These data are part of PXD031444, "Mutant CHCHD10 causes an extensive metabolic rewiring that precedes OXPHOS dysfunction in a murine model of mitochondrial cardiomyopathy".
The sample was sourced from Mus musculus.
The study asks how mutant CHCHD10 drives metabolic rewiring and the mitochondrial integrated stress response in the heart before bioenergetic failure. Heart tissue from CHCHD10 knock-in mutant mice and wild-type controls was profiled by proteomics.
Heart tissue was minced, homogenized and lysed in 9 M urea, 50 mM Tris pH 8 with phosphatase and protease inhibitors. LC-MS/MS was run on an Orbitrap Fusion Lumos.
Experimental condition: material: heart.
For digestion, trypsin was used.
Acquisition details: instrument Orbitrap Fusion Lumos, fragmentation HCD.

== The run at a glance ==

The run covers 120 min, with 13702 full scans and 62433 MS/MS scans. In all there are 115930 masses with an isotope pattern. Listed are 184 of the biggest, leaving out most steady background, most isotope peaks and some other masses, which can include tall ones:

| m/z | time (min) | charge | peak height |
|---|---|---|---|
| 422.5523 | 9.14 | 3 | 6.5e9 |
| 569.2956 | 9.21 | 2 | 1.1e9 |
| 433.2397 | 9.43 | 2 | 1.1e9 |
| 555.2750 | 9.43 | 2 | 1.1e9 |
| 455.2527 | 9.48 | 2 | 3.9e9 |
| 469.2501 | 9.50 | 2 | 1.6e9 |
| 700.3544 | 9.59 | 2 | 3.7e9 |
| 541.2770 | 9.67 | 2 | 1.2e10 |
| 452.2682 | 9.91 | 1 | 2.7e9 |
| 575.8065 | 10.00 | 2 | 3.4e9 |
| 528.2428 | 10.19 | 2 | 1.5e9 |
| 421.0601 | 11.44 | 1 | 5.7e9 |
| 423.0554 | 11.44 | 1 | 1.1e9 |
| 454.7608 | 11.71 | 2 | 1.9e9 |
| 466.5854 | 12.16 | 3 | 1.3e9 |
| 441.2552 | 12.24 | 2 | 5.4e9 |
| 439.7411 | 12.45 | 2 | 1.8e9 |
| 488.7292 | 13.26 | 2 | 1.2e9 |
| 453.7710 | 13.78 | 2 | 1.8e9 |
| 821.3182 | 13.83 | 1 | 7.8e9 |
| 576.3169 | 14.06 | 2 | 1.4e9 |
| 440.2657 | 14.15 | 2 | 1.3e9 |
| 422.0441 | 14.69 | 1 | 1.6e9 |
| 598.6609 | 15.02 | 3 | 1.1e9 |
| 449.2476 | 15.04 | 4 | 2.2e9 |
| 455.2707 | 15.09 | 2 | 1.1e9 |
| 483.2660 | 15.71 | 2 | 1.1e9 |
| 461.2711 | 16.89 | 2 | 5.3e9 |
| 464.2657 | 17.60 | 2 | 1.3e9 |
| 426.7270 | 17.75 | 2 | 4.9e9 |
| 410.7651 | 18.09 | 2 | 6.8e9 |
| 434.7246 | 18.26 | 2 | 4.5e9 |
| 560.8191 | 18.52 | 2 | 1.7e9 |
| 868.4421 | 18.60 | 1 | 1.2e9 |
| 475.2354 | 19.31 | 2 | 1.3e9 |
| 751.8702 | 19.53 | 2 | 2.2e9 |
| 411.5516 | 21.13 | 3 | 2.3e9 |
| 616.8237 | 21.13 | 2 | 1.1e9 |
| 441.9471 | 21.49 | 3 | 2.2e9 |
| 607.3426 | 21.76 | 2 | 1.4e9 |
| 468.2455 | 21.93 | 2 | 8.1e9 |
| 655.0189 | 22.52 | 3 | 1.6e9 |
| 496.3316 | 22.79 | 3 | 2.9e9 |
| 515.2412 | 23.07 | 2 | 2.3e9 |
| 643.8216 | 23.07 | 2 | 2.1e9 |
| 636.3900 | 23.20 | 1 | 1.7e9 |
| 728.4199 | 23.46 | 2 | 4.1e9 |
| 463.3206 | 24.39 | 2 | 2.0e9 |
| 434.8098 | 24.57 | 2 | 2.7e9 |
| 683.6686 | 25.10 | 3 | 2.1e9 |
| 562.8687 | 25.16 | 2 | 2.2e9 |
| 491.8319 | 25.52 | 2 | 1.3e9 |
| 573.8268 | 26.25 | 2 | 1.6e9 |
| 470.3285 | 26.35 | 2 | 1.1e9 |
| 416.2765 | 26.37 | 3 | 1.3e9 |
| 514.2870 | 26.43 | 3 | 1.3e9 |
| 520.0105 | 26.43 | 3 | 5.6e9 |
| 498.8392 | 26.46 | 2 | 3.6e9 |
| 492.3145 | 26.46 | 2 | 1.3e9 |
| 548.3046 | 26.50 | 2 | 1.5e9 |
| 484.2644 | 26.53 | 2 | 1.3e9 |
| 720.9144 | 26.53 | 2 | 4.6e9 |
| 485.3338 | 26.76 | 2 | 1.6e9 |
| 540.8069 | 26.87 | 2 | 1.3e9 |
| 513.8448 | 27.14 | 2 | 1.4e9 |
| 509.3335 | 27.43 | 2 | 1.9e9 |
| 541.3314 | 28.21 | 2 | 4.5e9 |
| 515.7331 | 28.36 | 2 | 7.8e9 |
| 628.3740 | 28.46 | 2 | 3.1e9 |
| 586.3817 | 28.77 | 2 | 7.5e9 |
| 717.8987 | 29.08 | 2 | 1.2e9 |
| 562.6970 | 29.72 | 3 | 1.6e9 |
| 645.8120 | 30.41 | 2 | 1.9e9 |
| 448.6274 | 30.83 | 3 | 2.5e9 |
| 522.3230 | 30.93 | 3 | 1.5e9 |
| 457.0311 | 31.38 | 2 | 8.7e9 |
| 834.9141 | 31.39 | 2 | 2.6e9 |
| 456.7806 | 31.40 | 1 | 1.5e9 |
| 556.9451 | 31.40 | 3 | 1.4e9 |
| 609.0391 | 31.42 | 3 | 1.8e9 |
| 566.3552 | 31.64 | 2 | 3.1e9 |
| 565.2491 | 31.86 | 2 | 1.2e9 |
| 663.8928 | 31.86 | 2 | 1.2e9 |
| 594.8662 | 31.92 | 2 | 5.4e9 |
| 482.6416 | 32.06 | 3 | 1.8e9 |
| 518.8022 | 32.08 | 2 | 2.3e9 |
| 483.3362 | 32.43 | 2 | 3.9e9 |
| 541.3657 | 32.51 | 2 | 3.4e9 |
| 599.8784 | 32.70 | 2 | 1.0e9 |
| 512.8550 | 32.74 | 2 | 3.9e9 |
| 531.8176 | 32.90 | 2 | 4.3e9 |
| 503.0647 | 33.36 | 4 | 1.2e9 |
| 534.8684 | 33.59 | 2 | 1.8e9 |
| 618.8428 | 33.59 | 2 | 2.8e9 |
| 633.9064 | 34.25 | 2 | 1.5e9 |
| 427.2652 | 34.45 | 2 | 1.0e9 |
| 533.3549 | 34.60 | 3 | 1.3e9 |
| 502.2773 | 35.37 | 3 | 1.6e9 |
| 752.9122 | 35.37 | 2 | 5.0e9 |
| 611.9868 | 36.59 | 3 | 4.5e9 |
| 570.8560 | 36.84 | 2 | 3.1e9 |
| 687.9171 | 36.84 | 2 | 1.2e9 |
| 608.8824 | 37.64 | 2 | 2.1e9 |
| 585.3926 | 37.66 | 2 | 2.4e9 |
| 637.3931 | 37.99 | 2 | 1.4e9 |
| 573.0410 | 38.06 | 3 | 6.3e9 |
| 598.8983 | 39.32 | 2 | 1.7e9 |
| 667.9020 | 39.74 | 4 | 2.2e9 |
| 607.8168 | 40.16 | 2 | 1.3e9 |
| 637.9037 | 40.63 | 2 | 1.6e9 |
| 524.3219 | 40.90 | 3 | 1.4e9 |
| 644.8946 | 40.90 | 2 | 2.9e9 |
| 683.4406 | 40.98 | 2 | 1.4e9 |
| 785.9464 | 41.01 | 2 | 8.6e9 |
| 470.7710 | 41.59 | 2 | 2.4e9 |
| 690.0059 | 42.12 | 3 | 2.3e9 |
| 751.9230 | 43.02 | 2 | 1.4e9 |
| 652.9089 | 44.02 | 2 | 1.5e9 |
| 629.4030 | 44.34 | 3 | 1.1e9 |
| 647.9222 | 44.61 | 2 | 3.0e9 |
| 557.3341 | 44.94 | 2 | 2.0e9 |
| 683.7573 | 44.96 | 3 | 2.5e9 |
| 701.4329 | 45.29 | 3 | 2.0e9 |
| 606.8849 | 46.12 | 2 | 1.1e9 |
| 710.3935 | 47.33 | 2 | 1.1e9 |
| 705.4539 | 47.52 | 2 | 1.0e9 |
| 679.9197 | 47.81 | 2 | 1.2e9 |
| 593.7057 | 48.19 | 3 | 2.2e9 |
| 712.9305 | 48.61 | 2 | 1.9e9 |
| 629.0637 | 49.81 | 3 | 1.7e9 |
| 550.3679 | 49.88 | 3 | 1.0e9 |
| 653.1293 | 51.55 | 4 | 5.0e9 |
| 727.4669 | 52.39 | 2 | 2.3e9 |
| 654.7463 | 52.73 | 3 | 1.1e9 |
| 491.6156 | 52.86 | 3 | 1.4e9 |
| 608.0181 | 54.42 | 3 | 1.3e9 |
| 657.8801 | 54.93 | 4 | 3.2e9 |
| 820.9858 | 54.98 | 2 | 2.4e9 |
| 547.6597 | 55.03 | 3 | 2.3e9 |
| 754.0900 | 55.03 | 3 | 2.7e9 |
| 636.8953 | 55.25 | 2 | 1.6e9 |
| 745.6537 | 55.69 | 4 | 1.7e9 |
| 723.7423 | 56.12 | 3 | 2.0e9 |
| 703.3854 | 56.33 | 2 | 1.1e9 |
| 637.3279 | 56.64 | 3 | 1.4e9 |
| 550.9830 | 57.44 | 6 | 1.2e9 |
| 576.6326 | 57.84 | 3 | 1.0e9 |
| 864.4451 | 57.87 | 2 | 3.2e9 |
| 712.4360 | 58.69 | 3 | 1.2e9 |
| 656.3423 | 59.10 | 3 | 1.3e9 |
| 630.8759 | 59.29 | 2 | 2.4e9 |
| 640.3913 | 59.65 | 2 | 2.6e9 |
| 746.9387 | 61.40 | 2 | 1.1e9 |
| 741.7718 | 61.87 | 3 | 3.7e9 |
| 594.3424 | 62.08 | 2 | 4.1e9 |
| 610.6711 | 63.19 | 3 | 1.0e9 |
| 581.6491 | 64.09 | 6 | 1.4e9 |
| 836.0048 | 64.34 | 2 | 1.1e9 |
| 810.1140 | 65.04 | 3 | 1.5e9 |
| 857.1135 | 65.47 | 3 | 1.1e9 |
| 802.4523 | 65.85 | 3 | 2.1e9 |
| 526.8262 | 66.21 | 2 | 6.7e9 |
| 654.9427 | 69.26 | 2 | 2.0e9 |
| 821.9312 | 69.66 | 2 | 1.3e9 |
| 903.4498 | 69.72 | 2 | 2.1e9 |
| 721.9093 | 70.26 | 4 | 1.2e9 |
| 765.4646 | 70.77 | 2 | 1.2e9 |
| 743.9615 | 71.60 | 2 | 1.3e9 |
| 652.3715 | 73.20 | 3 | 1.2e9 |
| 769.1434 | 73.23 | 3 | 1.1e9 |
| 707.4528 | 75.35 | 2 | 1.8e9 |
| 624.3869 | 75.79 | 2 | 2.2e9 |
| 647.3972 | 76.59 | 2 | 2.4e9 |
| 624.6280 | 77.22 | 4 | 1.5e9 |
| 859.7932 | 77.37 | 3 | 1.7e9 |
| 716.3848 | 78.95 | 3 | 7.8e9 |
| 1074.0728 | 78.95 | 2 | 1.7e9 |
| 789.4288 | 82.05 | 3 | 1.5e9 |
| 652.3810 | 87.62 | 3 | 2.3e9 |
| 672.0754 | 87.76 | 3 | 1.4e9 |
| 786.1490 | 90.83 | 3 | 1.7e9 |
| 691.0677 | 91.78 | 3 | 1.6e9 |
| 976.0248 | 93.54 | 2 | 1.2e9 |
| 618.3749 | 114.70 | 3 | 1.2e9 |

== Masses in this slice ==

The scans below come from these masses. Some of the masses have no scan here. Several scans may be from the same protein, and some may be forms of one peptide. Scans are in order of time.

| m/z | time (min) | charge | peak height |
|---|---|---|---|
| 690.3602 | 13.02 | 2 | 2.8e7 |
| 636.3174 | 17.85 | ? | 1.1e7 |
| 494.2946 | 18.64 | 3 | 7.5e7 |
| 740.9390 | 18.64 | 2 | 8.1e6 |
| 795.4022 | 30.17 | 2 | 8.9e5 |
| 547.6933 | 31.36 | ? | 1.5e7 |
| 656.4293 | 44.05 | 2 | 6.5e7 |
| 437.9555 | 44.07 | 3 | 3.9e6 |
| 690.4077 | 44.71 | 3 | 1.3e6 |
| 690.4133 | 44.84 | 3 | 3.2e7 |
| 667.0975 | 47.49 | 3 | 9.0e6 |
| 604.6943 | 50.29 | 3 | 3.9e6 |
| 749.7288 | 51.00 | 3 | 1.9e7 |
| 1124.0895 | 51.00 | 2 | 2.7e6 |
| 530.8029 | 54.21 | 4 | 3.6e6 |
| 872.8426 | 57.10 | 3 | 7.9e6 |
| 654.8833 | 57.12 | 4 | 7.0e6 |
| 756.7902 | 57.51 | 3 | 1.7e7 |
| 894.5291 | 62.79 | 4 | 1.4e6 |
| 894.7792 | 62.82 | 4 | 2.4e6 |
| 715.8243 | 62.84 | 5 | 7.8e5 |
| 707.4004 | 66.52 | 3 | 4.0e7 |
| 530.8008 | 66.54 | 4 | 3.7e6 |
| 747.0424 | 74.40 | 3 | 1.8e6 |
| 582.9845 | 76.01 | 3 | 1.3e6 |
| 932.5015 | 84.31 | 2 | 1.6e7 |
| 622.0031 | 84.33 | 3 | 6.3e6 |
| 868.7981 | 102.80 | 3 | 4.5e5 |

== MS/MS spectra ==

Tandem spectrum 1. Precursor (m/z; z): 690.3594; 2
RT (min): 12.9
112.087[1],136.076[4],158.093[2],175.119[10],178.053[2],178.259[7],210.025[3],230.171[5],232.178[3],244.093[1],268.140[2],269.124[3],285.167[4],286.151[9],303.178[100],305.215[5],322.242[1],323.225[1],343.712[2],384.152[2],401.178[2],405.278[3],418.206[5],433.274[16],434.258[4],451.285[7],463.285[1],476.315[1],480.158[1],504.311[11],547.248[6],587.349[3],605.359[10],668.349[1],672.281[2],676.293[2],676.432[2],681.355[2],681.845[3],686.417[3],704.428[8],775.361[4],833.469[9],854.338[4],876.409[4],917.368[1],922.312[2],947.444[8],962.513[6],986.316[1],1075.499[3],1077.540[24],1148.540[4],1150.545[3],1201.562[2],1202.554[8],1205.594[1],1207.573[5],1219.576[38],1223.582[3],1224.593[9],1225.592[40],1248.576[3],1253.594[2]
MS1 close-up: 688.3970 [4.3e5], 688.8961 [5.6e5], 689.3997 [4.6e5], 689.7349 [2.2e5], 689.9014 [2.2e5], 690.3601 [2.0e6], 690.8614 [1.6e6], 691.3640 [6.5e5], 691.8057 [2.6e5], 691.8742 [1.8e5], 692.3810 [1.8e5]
Peak annotations: 175.119 y1, 303.178 y2, 418.206 y3, 547.248 y4, 676.293 y5, 775.361 y6, 876.409 y7, 947.444 y8, 433.274 b1, 504.311 b2, 605.359 b3, 704.428 b4, 833.469 b5, 962.513 b6, 1077.540 b7, 1205.594 b8, 158.093 y1-NH3, 285.167 y2-H2O, 286.151 y2-NH3, 401.178 y3-NH3, 587.349 b3-H2O, 686.417 b4-H2O, 405.278 a1, 476.315 a2, 676.432 a4, 681.355 p-H2O(2+), 681.845 p-NH3(2+), 244.093 DQ internal, 112.087 imm R-NH3, 305.215 tag ion
Assignment: [TMTpro]-QATVEEDQR, high, 99%

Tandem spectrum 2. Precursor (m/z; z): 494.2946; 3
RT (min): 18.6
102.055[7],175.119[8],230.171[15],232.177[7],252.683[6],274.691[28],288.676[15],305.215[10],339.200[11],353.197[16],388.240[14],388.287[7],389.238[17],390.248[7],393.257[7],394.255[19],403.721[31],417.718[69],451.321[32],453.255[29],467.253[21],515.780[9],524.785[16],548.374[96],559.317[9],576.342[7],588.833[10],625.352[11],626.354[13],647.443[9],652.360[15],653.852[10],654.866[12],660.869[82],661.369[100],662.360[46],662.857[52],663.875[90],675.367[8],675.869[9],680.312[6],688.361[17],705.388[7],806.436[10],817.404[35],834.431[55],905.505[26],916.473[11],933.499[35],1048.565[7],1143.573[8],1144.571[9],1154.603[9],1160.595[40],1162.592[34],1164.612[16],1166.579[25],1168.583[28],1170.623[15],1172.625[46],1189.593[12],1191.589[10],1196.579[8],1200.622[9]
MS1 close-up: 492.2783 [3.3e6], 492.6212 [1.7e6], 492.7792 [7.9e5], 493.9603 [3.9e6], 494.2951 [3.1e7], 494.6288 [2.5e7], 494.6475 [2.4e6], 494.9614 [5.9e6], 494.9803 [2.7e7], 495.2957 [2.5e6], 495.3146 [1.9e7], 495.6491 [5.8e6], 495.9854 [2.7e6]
Peak annotations: 451.321 y1, 548.374 y2, 274.691 y2(2+), 647.443 y3, 576.342 b2, 288.676 b2(2+), 705.388 b3, 353.197 b3(2+), 834.431 b4, 417.718 b4(2+), 933.499 b5, 467.253 b5(2+), 515.780 b6(2+), 559.317 b2-NH3, 688.361 b3-NH3, 817.404 b4-NH3, 916.473 b5-NH3, 806.436 a4, 905.505 a5, 102.055 imm E, 305.215 tag ion
Assignment: [TMTpro]-RDEEVPK[TMTpro], high, 99%

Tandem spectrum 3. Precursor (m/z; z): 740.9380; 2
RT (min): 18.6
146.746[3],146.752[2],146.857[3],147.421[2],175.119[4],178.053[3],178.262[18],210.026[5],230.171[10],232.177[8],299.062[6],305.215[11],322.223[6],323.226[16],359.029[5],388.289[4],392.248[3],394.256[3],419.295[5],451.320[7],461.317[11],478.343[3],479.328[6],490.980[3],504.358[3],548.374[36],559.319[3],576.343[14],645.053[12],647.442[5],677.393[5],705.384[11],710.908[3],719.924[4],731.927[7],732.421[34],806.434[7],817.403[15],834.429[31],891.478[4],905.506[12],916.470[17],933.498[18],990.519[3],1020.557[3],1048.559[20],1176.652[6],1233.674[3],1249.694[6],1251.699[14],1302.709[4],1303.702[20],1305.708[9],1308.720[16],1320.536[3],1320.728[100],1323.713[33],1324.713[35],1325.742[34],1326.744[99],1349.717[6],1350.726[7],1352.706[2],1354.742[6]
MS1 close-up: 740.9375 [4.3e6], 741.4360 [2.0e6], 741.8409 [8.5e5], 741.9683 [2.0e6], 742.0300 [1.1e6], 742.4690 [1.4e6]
Same neutral mass as scan 2, in a different charge state and at about the same time. Recurring here: that scan's b2, b3, b4, b5, y1, y2 and y3.
Peak annotations: 451.320 y1, 548.374 y2, 647.442 y3, 1020.557 y6, 461.317 b1, 576.343 b2, 705.384 b3, 834.429 b4, 933.498 b5, 559.319 b2-NH3, 817.403 b4-NH3, 916.470 b5-NH3, 677.393 a3, 806.434 a4, 905.506 a5, 731.927 p-H2O(2+), 732.421 p-NH3(2+), 305.215 tag ion
Assignment: [TMTpro]-RDEEVPK[TMTpro], high, 99%

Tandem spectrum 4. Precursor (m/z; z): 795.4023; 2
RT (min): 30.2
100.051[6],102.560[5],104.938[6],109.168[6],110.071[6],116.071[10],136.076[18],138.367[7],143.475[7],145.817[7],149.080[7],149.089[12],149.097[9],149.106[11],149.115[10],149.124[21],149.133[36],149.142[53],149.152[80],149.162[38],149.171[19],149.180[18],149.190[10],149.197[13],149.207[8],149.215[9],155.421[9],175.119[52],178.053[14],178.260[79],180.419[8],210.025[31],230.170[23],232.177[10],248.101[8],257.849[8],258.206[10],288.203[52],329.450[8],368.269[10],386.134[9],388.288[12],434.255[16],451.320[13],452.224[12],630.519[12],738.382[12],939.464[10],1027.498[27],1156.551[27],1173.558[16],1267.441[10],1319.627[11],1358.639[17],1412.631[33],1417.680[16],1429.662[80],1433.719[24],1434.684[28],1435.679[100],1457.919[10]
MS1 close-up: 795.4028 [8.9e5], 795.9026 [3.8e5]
Peak annotations: 175.119 y1, 288.203 y2, 738.382 y6, 1027.498 y9, 1156.551 y10, 434.255 b1, 939.464 b6, 1173.558 b8, 136.076 imm Y
Assignment: [TMTpro]-EETSTSYAELR, high, 99%

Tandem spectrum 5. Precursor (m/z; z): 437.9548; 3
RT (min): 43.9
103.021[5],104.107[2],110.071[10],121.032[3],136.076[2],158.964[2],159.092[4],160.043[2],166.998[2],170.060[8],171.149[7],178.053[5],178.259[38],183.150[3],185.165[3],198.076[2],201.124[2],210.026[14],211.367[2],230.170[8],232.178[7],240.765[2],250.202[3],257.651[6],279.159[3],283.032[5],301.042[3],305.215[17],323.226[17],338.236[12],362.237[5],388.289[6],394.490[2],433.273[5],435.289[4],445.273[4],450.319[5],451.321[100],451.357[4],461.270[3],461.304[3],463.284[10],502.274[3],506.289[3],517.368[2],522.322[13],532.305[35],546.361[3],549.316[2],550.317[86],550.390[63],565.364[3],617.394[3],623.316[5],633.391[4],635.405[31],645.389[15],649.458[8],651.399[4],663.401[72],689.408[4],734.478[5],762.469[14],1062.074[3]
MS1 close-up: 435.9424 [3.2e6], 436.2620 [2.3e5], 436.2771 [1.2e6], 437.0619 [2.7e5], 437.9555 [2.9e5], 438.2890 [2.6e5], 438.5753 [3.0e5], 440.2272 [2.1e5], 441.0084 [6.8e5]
Peak annotations: 451.321 y1, 550.390 y2, 649.458 y3, 362.237 b1, 463.284 b2, 550.317 b3, 663.401 b4, 762.469 b5, 445.273 b2-H2O, 532.305 b3-H2O, 645.389 b4-H2O, 435.289 a2, 522.322 a3, 635.405 a4, 734.478 a5, 201.124 SL internal, 305.215 tag ion
Assignment: [TMTpro]-GTSLVVK[TMTpro], high, 99%

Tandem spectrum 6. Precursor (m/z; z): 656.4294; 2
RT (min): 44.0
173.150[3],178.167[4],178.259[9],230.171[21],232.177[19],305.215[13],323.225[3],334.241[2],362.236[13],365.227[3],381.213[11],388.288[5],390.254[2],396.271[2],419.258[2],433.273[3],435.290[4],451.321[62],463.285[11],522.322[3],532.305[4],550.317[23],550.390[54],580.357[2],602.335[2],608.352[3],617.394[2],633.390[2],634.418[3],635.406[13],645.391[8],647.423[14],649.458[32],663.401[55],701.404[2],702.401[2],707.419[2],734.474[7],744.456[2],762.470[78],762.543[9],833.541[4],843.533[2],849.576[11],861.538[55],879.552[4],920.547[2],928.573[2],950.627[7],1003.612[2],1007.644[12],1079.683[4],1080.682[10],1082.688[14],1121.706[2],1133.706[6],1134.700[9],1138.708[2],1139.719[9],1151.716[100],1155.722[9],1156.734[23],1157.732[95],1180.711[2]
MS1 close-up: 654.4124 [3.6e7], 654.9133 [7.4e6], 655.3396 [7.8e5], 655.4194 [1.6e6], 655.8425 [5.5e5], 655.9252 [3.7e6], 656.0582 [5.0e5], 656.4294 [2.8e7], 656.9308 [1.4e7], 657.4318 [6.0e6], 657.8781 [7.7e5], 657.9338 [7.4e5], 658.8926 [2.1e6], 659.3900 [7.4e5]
Same neutral mass as scan 5, at another charge and at about the same time. The peaks in common include scan 5's b1, b2, b3, b4, b5, y1, y2 and y3.
Peak annotations: 451.321 y1, 550.390 y2, 649.458 y3, 762.543 y4, 849.576 y5, 950.627 y6, 362.236 b1, 463.285 b2, 550.317 b3, 663.401 b4, 762.470 b5, 861.538 b6, 532.305 b3-H2O, 645.391 b4-H2O, 744.456 b5-H2O, 843.533 b6-H2O, 334.241 a1, 435.290 a2, 522.322 a3, 635.406 a4, 734.474 a5, 833.541 a6, 647.423 p-H2O(2+), 305.215 tag ion
Assignment: [TMTpro]-GTSLVVK[TMTpro], high, 99%

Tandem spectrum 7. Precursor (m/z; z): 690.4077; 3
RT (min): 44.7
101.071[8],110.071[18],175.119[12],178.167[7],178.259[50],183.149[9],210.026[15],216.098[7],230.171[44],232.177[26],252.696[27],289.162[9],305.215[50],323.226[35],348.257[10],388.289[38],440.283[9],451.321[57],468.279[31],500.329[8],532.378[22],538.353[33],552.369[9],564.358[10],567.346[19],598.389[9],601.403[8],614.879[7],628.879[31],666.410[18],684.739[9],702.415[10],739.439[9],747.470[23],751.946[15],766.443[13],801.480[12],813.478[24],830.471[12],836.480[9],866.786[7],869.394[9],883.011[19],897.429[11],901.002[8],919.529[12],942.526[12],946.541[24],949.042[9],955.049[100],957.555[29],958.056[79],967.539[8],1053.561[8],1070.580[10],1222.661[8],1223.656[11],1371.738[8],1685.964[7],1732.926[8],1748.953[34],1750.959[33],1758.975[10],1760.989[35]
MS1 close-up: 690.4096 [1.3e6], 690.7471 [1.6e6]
Peak annotations: 451.321 y1, 538.353 y2, 666.410 y3, 813.478 y4, 942.526 y5, 1070.580 y6, 751.946 y7(2+), 801.480 y8(2+), 468.279 b1, 567.346 b2, 500.329 b3(2+), 564.358 b4(2+), 628.879 b5(2+), 702.415 b6(2+), 766.443 b7(2+), 1053.561 y6-NH3, 440.283 a1, 684.739 p-NH3(3+), 101.071 imm Q, 305.215 tag ion
Assignment: [TMTpro]-YVK[TMTpro]QEFQSK[TMTpro], fairly high, 90%

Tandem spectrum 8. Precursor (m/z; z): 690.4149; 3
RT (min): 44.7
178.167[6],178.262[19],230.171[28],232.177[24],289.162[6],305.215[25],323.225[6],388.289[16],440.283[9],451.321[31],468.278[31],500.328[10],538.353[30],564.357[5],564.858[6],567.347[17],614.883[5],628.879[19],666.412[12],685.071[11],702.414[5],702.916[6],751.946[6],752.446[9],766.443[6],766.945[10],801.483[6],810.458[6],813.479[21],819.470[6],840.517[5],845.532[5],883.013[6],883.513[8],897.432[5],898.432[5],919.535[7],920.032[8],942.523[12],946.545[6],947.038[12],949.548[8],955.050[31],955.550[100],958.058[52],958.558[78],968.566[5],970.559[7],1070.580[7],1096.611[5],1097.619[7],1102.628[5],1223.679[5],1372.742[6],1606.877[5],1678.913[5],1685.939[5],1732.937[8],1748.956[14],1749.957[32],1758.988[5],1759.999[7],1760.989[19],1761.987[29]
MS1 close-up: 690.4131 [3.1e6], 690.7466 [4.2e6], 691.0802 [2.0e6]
The same precursor as scan 7 and at about the same time. Recurring here: scan 7's y1, y2, y3, y4, y5, y6, y7(2+) and y8(2+).
Peak annotations: 451.321 y1, 538.353 y2, 666.412 y3, 813.479 y4, 942.523 y5, 1070.580 y6, 751.946 y7(2+), 801.483 y8(2+), 468.278 b1, 567.347 b2, 500.328 b3(2+), 564.357 b4(2+), 628.879 b5(2+), 702.414 b6(2+), 766.443 b7(2+), 440.283 a1, 305.215 tag ion, 564.858 b4(2+) M+1, 702.916 b6(2+) M+1, 752.446 y7(2+) M+1, 766.945 b7(2+) M+1
Assignment: [TMTpro]-YVK[TMTpro]QEFQSK[TMTpro], high, 99%

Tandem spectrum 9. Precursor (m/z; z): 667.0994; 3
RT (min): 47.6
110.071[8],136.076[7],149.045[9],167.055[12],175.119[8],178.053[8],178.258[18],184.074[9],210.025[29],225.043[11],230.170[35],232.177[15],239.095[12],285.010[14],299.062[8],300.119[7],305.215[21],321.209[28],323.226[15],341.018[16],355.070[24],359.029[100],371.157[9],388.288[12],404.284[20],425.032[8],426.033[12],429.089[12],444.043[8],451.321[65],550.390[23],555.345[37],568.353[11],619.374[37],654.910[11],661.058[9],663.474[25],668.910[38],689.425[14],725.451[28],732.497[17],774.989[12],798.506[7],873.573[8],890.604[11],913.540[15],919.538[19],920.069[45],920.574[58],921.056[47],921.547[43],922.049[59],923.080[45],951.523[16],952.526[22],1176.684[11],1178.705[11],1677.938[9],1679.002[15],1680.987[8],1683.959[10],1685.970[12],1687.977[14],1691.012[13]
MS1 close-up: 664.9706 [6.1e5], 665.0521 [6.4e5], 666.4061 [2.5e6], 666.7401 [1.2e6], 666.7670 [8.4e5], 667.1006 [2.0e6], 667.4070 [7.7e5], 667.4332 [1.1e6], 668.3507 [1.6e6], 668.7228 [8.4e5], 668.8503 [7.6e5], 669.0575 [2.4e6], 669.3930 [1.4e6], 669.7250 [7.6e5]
Peak annotations: 451.321 y1, 550.390 y2, 663.474 y3, 890.604 y5, 798.506 y9(2+), 404.284 b1, 555.345 b5(2+), 619.374 b6(2+), 668.910 b7(2+), 725.451 b8(2+), 774.989 b9(2+), 873.573 y5-NH3, 305.215 tag ion
Assignment: [TMTpro]-VK[TMTpro]GTDQVLVK[TMTpro], high, 99%

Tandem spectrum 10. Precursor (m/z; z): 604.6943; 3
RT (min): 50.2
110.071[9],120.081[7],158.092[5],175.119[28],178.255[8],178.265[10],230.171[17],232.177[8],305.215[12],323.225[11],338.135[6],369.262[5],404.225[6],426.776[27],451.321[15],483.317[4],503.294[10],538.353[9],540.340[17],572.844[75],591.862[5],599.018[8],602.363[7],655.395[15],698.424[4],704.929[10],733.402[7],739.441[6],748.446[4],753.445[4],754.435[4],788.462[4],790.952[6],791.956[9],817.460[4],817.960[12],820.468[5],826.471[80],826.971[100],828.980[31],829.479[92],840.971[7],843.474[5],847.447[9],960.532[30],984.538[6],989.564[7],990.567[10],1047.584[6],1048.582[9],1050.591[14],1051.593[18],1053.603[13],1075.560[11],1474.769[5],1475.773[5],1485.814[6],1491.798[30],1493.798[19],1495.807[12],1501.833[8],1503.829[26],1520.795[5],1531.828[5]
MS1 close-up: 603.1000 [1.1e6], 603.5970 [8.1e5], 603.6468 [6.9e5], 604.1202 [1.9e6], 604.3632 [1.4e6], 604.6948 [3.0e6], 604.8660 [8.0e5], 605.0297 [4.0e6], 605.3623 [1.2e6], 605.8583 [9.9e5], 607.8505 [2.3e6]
Peak annotations: 175.119 y1, 404.225 y4, 503.294 y5, 602.363 y6, 733.402 y7, 847.447 y8, 960.532 y9, 1075.560 y10, 369.262 b1(2+), 426.776 b2(2+), 483.317 b3(2+), 540.340 b4(2+), 655.395 b6(2+), 704.929 b7(2+), 748.446 b8(2+), 158.092 y1-NH3, 739.441 b8-H2O(2+), 599.018 p-NH3(3+), 305.215 tag ion
Assignment: [TMTpro]-K[TMTpro]DLNMVVSAAR, high, 99%

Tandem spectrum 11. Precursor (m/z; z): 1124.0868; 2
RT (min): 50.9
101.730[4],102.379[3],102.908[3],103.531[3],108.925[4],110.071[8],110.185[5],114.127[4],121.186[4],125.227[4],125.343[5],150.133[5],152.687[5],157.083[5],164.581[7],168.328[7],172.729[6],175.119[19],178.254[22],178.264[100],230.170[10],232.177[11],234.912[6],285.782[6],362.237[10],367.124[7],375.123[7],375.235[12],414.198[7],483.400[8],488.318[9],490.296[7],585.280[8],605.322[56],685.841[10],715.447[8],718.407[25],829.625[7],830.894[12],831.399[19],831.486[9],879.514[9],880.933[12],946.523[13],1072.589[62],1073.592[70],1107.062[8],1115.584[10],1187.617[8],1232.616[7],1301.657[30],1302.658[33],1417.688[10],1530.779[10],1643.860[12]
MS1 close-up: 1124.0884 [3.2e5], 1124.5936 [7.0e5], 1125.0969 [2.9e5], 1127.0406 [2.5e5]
Peak annotations: 175.119 y1, 375.235 y3, 488.318 y4, 715.447 y6, 1072.589 y9, 1187.617 y10, 1301.657 y11, 362.237 b1, 490.296 b2, 605.322 b3, 718.407 b4, 831.486 b5, 946.523 b6, 1232.616 b9, 830.894 b12(2+), 1115.584 p-NH3(2+), 110.071 imm H, 831.399 b12(2+) M+1, 1073.592 y9 M+1, 1302.658 y11 M+1
Assignment: [TMTpro]-GQDLIDNN[Deamidated]GHYQVIVTR, high, 99%

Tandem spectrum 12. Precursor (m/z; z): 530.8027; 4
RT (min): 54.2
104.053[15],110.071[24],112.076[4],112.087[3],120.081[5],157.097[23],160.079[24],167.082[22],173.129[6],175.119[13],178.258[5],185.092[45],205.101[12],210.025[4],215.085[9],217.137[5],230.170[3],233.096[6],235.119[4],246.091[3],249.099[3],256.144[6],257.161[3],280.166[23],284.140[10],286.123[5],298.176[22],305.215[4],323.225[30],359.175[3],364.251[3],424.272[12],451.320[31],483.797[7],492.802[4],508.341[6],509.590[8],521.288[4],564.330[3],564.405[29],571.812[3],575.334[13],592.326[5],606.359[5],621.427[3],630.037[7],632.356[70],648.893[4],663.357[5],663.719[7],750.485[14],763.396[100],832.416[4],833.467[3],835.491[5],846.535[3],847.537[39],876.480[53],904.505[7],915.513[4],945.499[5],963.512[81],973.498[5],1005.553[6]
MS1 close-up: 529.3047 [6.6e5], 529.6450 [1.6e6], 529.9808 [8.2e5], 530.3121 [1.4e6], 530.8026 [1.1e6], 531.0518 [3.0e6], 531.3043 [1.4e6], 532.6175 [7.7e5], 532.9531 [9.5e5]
Peak annotations: 451.320 y1, 564.405 y2, 750.485 y3, 847.537 y4, 424.272 y4(2+), 492.802 y5(2+), 648.893 y8(2+), 104.053 imm M, 110.071 imm H, 305.215 tag ion
Assignment: [TMTpro]-MTASEALQHPWLK[TMTpro], high, 99%

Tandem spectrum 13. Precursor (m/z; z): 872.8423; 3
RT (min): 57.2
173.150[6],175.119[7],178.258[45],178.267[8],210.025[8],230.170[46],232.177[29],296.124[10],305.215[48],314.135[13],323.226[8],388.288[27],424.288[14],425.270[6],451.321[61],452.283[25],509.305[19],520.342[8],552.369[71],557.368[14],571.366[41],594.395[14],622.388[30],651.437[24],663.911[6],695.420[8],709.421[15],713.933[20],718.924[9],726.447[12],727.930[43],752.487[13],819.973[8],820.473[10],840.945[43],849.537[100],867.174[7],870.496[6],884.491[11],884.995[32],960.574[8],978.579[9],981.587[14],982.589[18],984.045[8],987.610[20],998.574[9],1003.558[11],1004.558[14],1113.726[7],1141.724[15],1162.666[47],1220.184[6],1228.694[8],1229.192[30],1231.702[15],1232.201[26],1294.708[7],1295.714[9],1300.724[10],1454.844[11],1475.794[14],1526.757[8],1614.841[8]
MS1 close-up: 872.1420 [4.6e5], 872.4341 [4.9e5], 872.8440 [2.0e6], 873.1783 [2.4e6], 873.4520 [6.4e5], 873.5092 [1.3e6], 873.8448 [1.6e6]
Peak annotations: 451.321 y1, 552.369 y2, 651.437 y3, 752.487 y4, 849.537 y5, 425.270 y5(2+), 978.579 y6, 1162.666 y8, 1475.794 y11, 452.283 b1, 509.305 b2, 622.388 b3, 709.421 b4, 1141.724 b5, 571.366 b5(2+), 1454.844 b8, 727.930 b8(2+), 819.973 b10(2+), 884.491 b11(2+), 960.574 y6-H2O, 718.924 b8-H2O(2+), 424.288 a1, 594.395 a3, 1113.726 a5, 867.174 p-NH3(3+), 296.124 PSE-H2O internal, 314.135 PSE internal, 520.342 SK[TMTpro] internal, 305.215 tag ion, 820.473 b10(2+) M+1
Assignment: [TMTpro]-FGLSK[TMTpro]PSEPSEPTVTK[TMTpro], high, 99%

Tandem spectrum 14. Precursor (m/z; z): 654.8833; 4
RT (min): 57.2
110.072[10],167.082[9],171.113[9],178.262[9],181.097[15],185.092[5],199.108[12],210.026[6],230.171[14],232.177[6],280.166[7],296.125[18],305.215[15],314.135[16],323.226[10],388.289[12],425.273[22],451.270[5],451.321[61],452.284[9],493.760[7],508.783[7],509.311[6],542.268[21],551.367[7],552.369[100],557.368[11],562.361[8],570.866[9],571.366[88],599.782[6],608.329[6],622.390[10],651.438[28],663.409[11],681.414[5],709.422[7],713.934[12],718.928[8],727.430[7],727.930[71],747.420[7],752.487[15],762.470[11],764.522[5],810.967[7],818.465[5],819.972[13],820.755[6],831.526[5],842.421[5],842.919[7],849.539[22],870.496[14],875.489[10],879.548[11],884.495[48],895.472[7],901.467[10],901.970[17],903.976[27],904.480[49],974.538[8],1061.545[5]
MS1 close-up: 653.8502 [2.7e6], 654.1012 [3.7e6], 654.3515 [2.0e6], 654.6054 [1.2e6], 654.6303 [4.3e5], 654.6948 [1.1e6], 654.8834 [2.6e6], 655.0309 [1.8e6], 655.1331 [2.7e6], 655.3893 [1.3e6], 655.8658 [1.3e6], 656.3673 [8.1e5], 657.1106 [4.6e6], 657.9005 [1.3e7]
The same neutral mass as scan 13, in a different charge state and at about the same time. The peaks in common include that scan's b10(2+), b11(2+), y1, y2, y3, y4, y5 and y5(2+).
Peak annotations: 451.321 y1, 552.369 y2, 651.438 y3, 752.487 y4, 849.539 y5, 425.273 y5(2+), 452.284 b1, 509.311 b2, 622.390 b3, 709.422 b4, 571.366 b5(2+), 663.409 b7(2+), 727.930 b8(2+), 819.972 b10(2+), 884.495 b11(2+), 831.526 y5-H2O, 562.361 b5-H2O(2+), 718.928 b8-H2O(2+), 810.967 b10-H2O(2+), 875.489 b11-H2O(2+), 974.538 b13-H2O(2+), 167.082 PS-H2O internal, 171.113 GL internal, 181.097 PT-H2O internal, 185.092 PS internal, 199.108 PT internal, 296.125 PSE-H2O internal, 314.135 PSE internal, 305.215 tag ion
Assignment: [TMTpro]-FGLSK[TMTpro]PSEPSEPTVTK[TMTpro], high, 99%

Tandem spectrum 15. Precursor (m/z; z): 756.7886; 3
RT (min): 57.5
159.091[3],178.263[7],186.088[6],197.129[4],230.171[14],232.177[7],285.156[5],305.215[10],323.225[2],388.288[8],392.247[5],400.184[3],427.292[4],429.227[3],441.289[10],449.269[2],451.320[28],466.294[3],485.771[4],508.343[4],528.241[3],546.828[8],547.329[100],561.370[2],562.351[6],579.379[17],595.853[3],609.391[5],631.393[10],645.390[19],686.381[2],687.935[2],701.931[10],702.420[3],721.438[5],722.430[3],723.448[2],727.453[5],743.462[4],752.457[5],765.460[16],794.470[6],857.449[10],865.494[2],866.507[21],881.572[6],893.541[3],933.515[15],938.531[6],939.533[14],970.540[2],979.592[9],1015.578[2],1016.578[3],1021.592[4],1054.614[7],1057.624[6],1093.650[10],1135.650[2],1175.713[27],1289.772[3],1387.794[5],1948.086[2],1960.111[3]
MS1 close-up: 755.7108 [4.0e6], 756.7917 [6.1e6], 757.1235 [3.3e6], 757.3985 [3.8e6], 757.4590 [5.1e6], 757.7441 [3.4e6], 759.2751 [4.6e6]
Peak annotations: 451.320 y1, 579.379 y2, 765.460 y3, 866.507 y4, 979.592 y5, 1175.713 y7, 1387.794 y9, 392.247 b1, 449.269 b2, 881.572 b3, 441.289 b3(2+), 1093.650 b5, 547.329 b5(2+), 595.853 b6(2+), 1289.772 b7, 645.390 b7(2+), 701.931 b8(2+), 752.457 b9(2+), 561.370 y2-H2O, 562.351 y2-NH3, 197.129 PV internal, 159.091 imm W, 305.215 tag ion
Assignment: [TMTpro]-SGK[TMTpro]PDPVITWQK[TMTpro], high, 99%

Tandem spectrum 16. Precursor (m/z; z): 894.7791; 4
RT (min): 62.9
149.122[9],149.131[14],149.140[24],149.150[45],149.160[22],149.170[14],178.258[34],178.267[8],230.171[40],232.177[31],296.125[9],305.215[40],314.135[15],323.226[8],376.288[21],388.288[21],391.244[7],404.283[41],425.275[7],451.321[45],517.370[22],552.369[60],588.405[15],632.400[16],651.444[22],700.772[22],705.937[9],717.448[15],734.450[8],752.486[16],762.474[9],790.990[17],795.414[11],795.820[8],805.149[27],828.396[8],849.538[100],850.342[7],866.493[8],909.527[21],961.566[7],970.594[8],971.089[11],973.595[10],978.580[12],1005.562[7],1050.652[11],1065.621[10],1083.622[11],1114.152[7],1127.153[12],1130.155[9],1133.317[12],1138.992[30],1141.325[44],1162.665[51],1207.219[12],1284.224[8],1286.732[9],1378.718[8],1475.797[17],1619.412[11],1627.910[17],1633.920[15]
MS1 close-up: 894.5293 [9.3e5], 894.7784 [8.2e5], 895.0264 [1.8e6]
Peak annotations: 451.321 y1, 552.369 y2, 651.444 y3, 752.486 y4, 849.538 y5, 425.275 y5(2+), 978.580 y6, 1065.621 y7, 1162.665 y8, 1475.797 y11, 404.283 b1, 517.370 b2, 588.405 b3, 717.448 b4, 632.400 b6(2+), 705.937 b7(2+), 734.450 b8(2+), 790.990 b9(2+), 1050.652 b11(2+), 700.772 b11(3+), 1207.219 b14(2+), 805.149 b14(3+), 909.527 b17(3+), 376.288 a1, 296.125 PSE-H2O internal, 314.135 PSE internal, 305.215 tag ion
Assignment: [TMTpro]-VIAENK[TMTpro]FGLSK[TMTpro]PSEPSEPTVTK[TMTpro] as its M+1 isotope, high, 99%

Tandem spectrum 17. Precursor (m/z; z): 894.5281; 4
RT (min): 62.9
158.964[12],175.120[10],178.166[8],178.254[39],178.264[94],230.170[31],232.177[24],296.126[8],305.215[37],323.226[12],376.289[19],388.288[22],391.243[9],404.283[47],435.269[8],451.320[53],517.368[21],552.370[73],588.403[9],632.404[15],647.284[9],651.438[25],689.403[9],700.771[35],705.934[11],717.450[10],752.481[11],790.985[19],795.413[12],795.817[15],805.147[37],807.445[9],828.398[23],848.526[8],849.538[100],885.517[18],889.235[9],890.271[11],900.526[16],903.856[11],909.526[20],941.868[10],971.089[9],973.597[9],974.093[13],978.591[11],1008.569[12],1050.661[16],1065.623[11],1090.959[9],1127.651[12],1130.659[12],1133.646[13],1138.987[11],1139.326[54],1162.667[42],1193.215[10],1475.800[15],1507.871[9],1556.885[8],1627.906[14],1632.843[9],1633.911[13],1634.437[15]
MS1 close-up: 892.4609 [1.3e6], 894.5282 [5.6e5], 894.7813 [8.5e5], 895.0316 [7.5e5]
Against scan 13, this peptide measures about 958.58 Da heavier. The peaks in common include scan 13's y1, y2, y3, y4, y5, y6, y8 and y11. Shifted by that mass, divided by the ion's charge: that scan's b5(2+) to 1050.661 (b11(2+) here).
Peak annotations: 451.320 y1, 552.370 y2, 651.438 y3, 752.481 y4, 849.538 y5, 978.591 y6, 1065.623 y7, 1162.667 y8, 1475.800 y11, 404.283 b1, 517.368 b2, 588.403 b3, 717.450 b4, 632.404 b6(2+), 705.934 b7(2+), 790.985 b9(2+), 1050.661 b11(2+), 700.771 b11(3+), 805.147 b14(3+), 909.526 b17(3+), 941.868 b18(3+), 1008.569 b20(3+), 376.289 a1, 890.271 p-NH3(4+), 305.215 tag ion
Assignment: [TMTpro]-VIAENK[TMTpro]FGLSK[TMTpro]PSEPSEPTVTK[TMTpro], high, 99%

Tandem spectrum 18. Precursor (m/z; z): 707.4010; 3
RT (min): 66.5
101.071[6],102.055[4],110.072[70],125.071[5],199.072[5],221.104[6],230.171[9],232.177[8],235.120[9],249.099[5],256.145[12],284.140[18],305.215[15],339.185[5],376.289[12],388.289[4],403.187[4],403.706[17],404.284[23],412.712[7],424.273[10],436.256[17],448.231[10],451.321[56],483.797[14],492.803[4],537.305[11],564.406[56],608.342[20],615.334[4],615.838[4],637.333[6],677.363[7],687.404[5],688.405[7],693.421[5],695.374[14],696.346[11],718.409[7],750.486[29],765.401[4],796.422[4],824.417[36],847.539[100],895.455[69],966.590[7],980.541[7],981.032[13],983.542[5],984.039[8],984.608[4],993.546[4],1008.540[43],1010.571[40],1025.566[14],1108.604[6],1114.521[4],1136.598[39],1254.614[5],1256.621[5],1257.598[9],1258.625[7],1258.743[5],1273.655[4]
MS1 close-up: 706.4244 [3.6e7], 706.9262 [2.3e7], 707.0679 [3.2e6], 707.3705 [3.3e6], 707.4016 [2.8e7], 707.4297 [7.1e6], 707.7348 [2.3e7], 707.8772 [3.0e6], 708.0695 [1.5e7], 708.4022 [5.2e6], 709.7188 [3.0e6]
Same neutral mass as scan 12, at another charge, but 12 min later. Shared peaks include that scan's y1, y2, y3, y4, y4(2+) and y5(2+).
Peak annotations: 451.321 y1, 564.406 y2, 750.486 y3, 847.539 y4, 424.273 y4(2+), 492.803 y5(2+), 436.256 b1, 537.305 b2, 608.342 b3, 695.374 b4, 824.417 b5, 895.455 b6, 1008.540 b7, 1136.598 b8, 1273.655 b9, 637.333 b9(2+), 677.363 b4-H2O, 1256.621 b9-NH3, 796.422 a5, 980.541 a7, 1108.604 a8, 235.120 HP internal, 256.145 PW-CO internal, 284.140 PW internal, 101.071 imm Q, 102.055 imm E, 110.072 imm H, 305.215 tag ion
Assignment: [TMTpro]-MTASEALQHPWLK[TMTpro], high, 99%

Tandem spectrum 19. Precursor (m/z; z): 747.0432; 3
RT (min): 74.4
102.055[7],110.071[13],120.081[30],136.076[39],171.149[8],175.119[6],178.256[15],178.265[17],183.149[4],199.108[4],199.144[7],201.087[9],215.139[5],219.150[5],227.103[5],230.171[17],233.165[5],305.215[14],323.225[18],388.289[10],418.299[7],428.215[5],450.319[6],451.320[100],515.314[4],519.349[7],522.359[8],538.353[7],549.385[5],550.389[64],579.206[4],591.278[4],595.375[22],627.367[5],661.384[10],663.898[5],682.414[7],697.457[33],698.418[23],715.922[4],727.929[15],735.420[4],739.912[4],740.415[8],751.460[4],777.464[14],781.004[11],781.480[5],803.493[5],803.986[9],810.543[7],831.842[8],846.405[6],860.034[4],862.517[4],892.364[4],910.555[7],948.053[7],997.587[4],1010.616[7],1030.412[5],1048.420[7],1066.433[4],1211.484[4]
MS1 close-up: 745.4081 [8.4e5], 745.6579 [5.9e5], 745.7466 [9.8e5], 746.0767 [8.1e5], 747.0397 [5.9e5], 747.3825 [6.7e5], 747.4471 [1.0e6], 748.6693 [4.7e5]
Peak annotations: 451.320 y1, 550.389 y2, 697.457 y3, 810.543 y4, 1010.616 y6, 199.144 b2, 428.215 b4, 591.278 b5, 892.364 b8, 1066.433 b10, 1048.420 b10-H2O, 1211.484 b11-H2O, 171.149 a2, 201.087 AE internal, 102.055 imm E, 120.081 imm F, 136.076 imm Y, 305.215 tag ion
Assignment: VVNDYGEDSSYAELFVK[TMTpro], high, 99%

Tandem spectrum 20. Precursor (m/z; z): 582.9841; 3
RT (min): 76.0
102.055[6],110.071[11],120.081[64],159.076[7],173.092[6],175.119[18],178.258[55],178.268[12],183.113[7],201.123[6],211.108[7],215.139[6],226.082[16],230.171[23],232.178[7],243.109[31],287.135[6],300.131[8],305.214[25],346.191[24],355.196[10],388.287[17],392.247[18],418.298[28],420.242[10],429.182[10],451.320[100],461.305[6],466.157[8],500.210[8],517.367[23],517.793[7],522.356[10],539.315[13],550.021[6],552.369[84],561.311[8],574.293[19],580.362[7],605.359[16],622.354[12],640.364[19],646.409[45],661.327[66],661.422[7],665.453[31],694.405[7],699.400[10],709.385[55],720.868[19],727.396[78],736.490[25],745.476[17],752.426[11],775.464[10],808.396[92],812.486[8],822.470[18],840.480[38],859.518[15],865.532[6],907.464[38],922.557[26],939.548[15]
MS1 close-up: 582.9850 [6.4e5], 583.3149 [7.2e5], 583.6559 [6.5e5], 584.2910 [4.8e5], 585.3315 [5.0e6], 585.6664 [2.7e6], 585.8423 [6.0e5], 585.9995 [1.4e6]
Peak annotations: 175.119 y1, 574.293 y5, 661.327 y6, 808.396 y7, 907.464 y8, 392.247 b1, 539.315 b2, 640.364 b3, 727.396 b4, 840.480 b5, 939.548 b6, 287.135 y2-NH3, 622.354 b3-H2O, 709.385 b4-H2O, 822.470 b5-H2O, 699.400 a4, 812.486 a5, 183.113 SL-H2O internal, 201.123 SL internal, 102.055 imm E, 120.081 imm F, 305.214 tag ion
Assignment: [TMTpro]-SFTSLVFSNGVER, high, 99%

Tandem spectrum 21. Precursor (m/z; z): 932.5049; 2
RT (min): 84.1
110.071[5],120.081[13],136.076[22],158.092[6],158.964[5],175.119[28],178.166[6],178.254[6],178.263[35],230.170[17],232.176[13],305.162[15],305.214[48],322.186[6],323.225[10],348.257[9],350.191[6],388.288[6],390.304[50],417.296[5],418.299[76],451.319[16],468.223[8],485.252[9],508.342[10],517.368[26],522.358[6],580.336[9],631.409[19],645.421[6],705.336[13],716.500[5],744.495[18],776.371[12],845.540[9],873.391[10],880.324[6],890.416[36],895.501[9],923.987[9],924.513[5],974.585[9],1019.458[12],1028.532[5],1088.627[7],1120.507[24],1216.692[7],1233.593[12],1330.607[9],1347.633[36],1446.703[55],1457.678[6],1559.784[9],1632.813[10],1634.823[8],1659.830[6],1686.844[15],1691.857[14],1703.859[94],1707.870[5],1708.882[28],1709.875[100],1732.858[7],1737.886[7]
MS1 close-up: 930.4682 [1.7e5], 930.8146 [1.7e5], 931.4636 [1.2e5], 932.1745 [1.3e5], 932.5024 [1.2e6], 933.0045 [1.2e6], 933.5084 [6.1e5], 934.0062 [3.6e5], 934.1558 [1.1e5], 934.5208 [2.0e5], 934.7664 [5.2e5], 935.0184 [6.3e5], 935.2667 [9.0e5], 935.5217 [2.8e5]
Peak annotations: 175.119 y1, 322.186 y2, 485.252 y3, 705.336 y5, 776.371 y6, 890.416 y7, 1019.458 y8, 1120.507 y9, 1233.593 y10, 1347.633 y11, 1446.703 y12, 418.299 b1, 517.368 b2, 631.409 b3, 744.495 b4, 845.540 b5, 974.585 b6, 1088.627 b7, 1216.692 b9, 158.092 y1-NH3, 305.162 y2-NH3, 468.223 y3-NH3, 873.391 y7-NH3, 1330.607 y11-NH3, 390.304 a1, 716.500 a4, 923.987 p-NH3(2+), 120.081 imm F, 136.076 imm Y, 305.214 tag ion
Assignment: [TMTpro]-IVNLTENAGYYFR, high, 99%

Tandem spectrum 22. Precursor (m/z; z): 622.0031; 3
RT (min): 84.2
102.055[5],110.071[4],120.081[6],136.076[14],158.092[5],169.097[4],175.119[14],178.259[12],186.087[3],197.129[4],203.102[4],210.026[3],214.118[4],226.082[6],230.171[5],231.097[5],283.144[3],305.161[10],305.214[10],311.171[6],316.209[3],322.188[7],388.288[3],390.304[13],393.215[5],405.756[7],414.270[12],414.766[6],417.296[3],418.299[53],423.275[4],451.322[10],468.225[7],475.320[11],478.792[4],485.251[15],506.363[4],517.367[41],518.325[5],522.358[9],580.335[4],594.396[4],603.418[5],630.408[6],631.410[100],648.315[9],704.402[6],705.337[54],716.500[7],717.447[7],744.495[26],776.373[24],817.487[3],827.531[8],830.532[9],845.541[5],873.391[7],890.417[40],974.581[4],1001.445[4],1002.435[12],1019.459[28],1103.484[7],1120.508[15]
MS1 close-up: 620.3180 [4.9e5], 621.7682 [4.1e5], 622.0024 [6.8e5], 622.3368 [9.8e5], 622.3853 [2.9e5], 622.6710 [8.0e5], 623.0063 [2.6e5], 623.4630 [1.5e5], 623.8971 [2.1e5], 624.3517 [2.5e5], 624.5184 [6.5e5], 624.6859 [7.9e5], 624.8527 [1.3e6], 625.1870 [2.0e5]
Same neutral mass as scan 21, in a different charge state and at about the same time. Shared peaks include scan 21's y1, y2, y3, y5, y6, y7, y8 and y9.
Peak annotations: 175.119 y1, 322.188 y2, 485.251 y3, 648.315 y4, 705.337 y5, 776.373 y6, 890.417 y7, 1019.459 y8, 1120.508 y9, 418.299 b1, 517.367 b2, 631.410 b3, 744.495 b4, 845.541 b5, 974.581 b6, 158.092 y1-NH3, 305.161 y2-NH3, 468.225 y3-NH3, 873.391 y7-NH3, 1001.445 y8-H2O, 1002.435 y8-NH3, 1103.484 y9-NH3, 827.531 b5-H2O, 390.304 a1, 603.418 a3, 716.500 a4, 186.087 NA internal, 203.102 TE-CO internal, 214.118 VN internal, 231.097 TE internal, 102.055 imm E, 120.081 imm F, 136.076 imm Y, 305.214 tag ion
Assignment: [TMTpro]-IVNLTENAGYYFR, high, 99%

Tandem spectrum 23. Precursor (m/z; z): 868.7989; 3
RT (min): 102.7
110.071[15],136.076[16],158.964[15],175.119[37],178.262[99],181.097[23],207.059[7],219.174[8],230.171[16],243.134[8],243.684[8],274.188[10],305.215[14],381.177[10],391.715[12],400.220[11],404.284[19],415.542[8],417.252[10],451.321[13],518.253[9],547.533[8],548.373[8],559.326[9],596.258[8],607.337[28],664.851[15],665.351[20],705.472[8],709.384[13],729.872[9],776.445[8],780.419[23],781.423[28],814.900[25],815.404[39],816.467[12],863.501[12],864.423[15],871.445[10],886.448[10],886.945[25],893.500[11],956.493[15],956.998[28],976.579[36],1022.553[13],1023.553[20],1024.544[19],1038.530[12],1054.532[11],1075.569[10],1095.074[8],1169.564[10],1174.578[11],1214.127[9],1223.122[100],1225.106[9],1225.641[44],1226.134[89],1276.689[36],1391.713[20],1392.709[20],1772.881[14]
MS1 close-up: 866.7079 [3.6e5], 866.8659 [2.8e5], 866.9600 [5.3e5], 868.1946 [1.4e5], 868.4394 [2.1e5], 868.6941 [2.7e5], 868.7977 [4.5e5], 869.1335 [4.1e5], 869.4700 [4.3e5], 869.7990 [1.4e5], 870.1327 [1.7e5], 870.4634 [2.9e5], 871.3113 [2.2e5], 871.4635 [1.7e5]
Peak annotations: 175.119 y1, 417.252 y3, 863.501 y7, 976.579 y8, 1276.689 y12, 1391.713 y13, 886.448 y17(2+), 404.284 b1, 607.337 b8(2+), 664.851 b9(2+), 814.900 b13(2+), 871.445 b14(2+), 956.493 b16(2+), 400.220 y3-NH3, 816.467 b4-NH3, 381.177 PPAD internal, 136.076 imm Y, 305.215 tag ion, 665.351 b9(2+) M+1, 815.404 b13(2+) M+1, 956.998 b16(2+) M+1, 1392.709 y13 M+1
Assignment: [TMTpro]-VSWRPPADDGGADILGYILER, fairly high, 90%

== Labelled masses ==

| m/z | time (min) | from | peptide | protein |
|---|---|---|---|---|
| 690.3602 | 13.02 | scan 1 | [TMTpro]-QATVEEDQR | Ttn |
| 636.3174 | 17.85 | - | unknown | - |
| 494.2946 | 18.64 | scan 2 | [TMTpro]-RDEEVPK[TMTpro] | Ttn |
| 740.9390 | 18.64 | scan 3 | [TMTpro]-RDEEVPK[TMTpro] | Ttn |
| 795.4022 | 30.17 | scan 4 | [TMTpro]-EETSTSYAELR | Ttn |
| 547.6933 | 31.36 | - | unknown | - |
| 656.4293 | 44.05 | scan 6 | [TMTpro]-GTSLVVK[TMTpro] | Ttn |
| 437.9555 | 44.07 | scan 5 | [TMTpro]-GTSLVVK[TMTpro] | Ttn |
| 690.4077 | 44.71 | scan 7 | [TMTpro]-YVK[TMTpro]QEFQSK[TMTpro] | Ttn |
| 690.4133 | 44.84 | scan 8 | [TMTpro]-YVK[TMTpro]QEFQSK[TMTpro] | Ttn |
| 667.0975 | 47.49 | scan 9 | [TMTpro]-VK[TMTpro]GTDQVLVK[TMTpro] | Ttn |
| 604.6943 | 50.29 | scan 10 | [TMTpro]-K[TMTpro]DLNMVVSAAR | Ttn |
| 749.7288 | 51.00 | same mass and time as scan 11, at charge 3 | [TMTpro]-GQDLIDNN[Deamidated]GHYQVIVTR | Ttn |
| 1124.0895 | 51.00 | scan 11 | [TMTpro]-GQDLIDNN[Deamidated]GHYQVIVTR | Ttn |
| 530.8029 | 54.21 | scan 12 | [TMTpro]-MTASEALQHPWLK[TMTpro] | Ttn |
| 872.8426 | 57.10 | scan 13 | [TMTpro]-FGLSK[TMTpro]PSEPSEPTVTK[TMTpro] | Ttn |
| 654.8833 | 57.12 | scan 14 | [TMTpro]-FGLSK[TMTpro]PSEPSEPTVTK[TMTpro] | Ttn |
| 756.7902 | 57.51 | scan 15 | [TMTpro]-SGK[TMTpro]PDPVITWQK[TMTpro] | Ttn |
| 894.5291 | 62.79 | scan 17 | [TMTpro]-VIAENK[TMTpro]FGLSK[TMTpro]PSEPSEPTVTK[TMTpro] | Ttn |
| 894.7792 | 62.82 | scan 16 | [TMTpro]-VIAENK[TMTpro]FGLSK[TMTpro]PSEPSEPTVTK[TMTpro] as its M+1 isotope | Ttn |
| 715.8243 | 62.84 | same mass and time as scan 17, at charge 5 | [TMTpro]-VIAENK[TMTpro]FGLSK[TMTpro]PSEPSEPTVTK[TMTpro] | Ttn |
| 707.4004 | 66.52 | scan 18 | [TMTpro]-MTASEALQHPWLK[TMTpro] | Ttn |
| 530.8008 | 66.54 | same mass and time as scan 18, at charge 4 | [TMTpro]-MTASEALQHPWLK[TMTpro] | Ttn |
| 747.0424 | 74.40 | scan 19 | VVNDYGEDSSYAELFVK[TMTpro] | Ttn |
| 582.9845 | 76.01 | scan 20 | [TMTpro]-SFTSLVFSNGVER | Ttn |
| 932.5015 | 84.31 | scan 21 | [TMTpro]-IVNLTENAGYYFR | Ttn |
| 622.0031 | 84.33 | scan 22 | [TMTpro]-IVNLTENAGYYFR | Ttn |
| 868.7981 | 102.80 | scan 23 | [TMTpro]-VSWRPPADDGGADILGYILER | Ttn |

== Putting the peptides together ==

- Scans 1, 2, 3, 4, 5, 6, 7, 8, 9, 10, 11, 12, 13, 14, 15, 16, 17, 18, 19, 20, 21, 22 and 23: 16 peptides of Titin (Ttn, A2ASS6). These scans cover residues 32036-32056, 32073-32079, 32574-32586, 32841-32882, 32983-33004, 33073-33082, 33283-33295, 33321-33331, 33432-33448, 33678-33686, 33770-33778, 33958-33968 and 34265-34271 of its 35213 residues.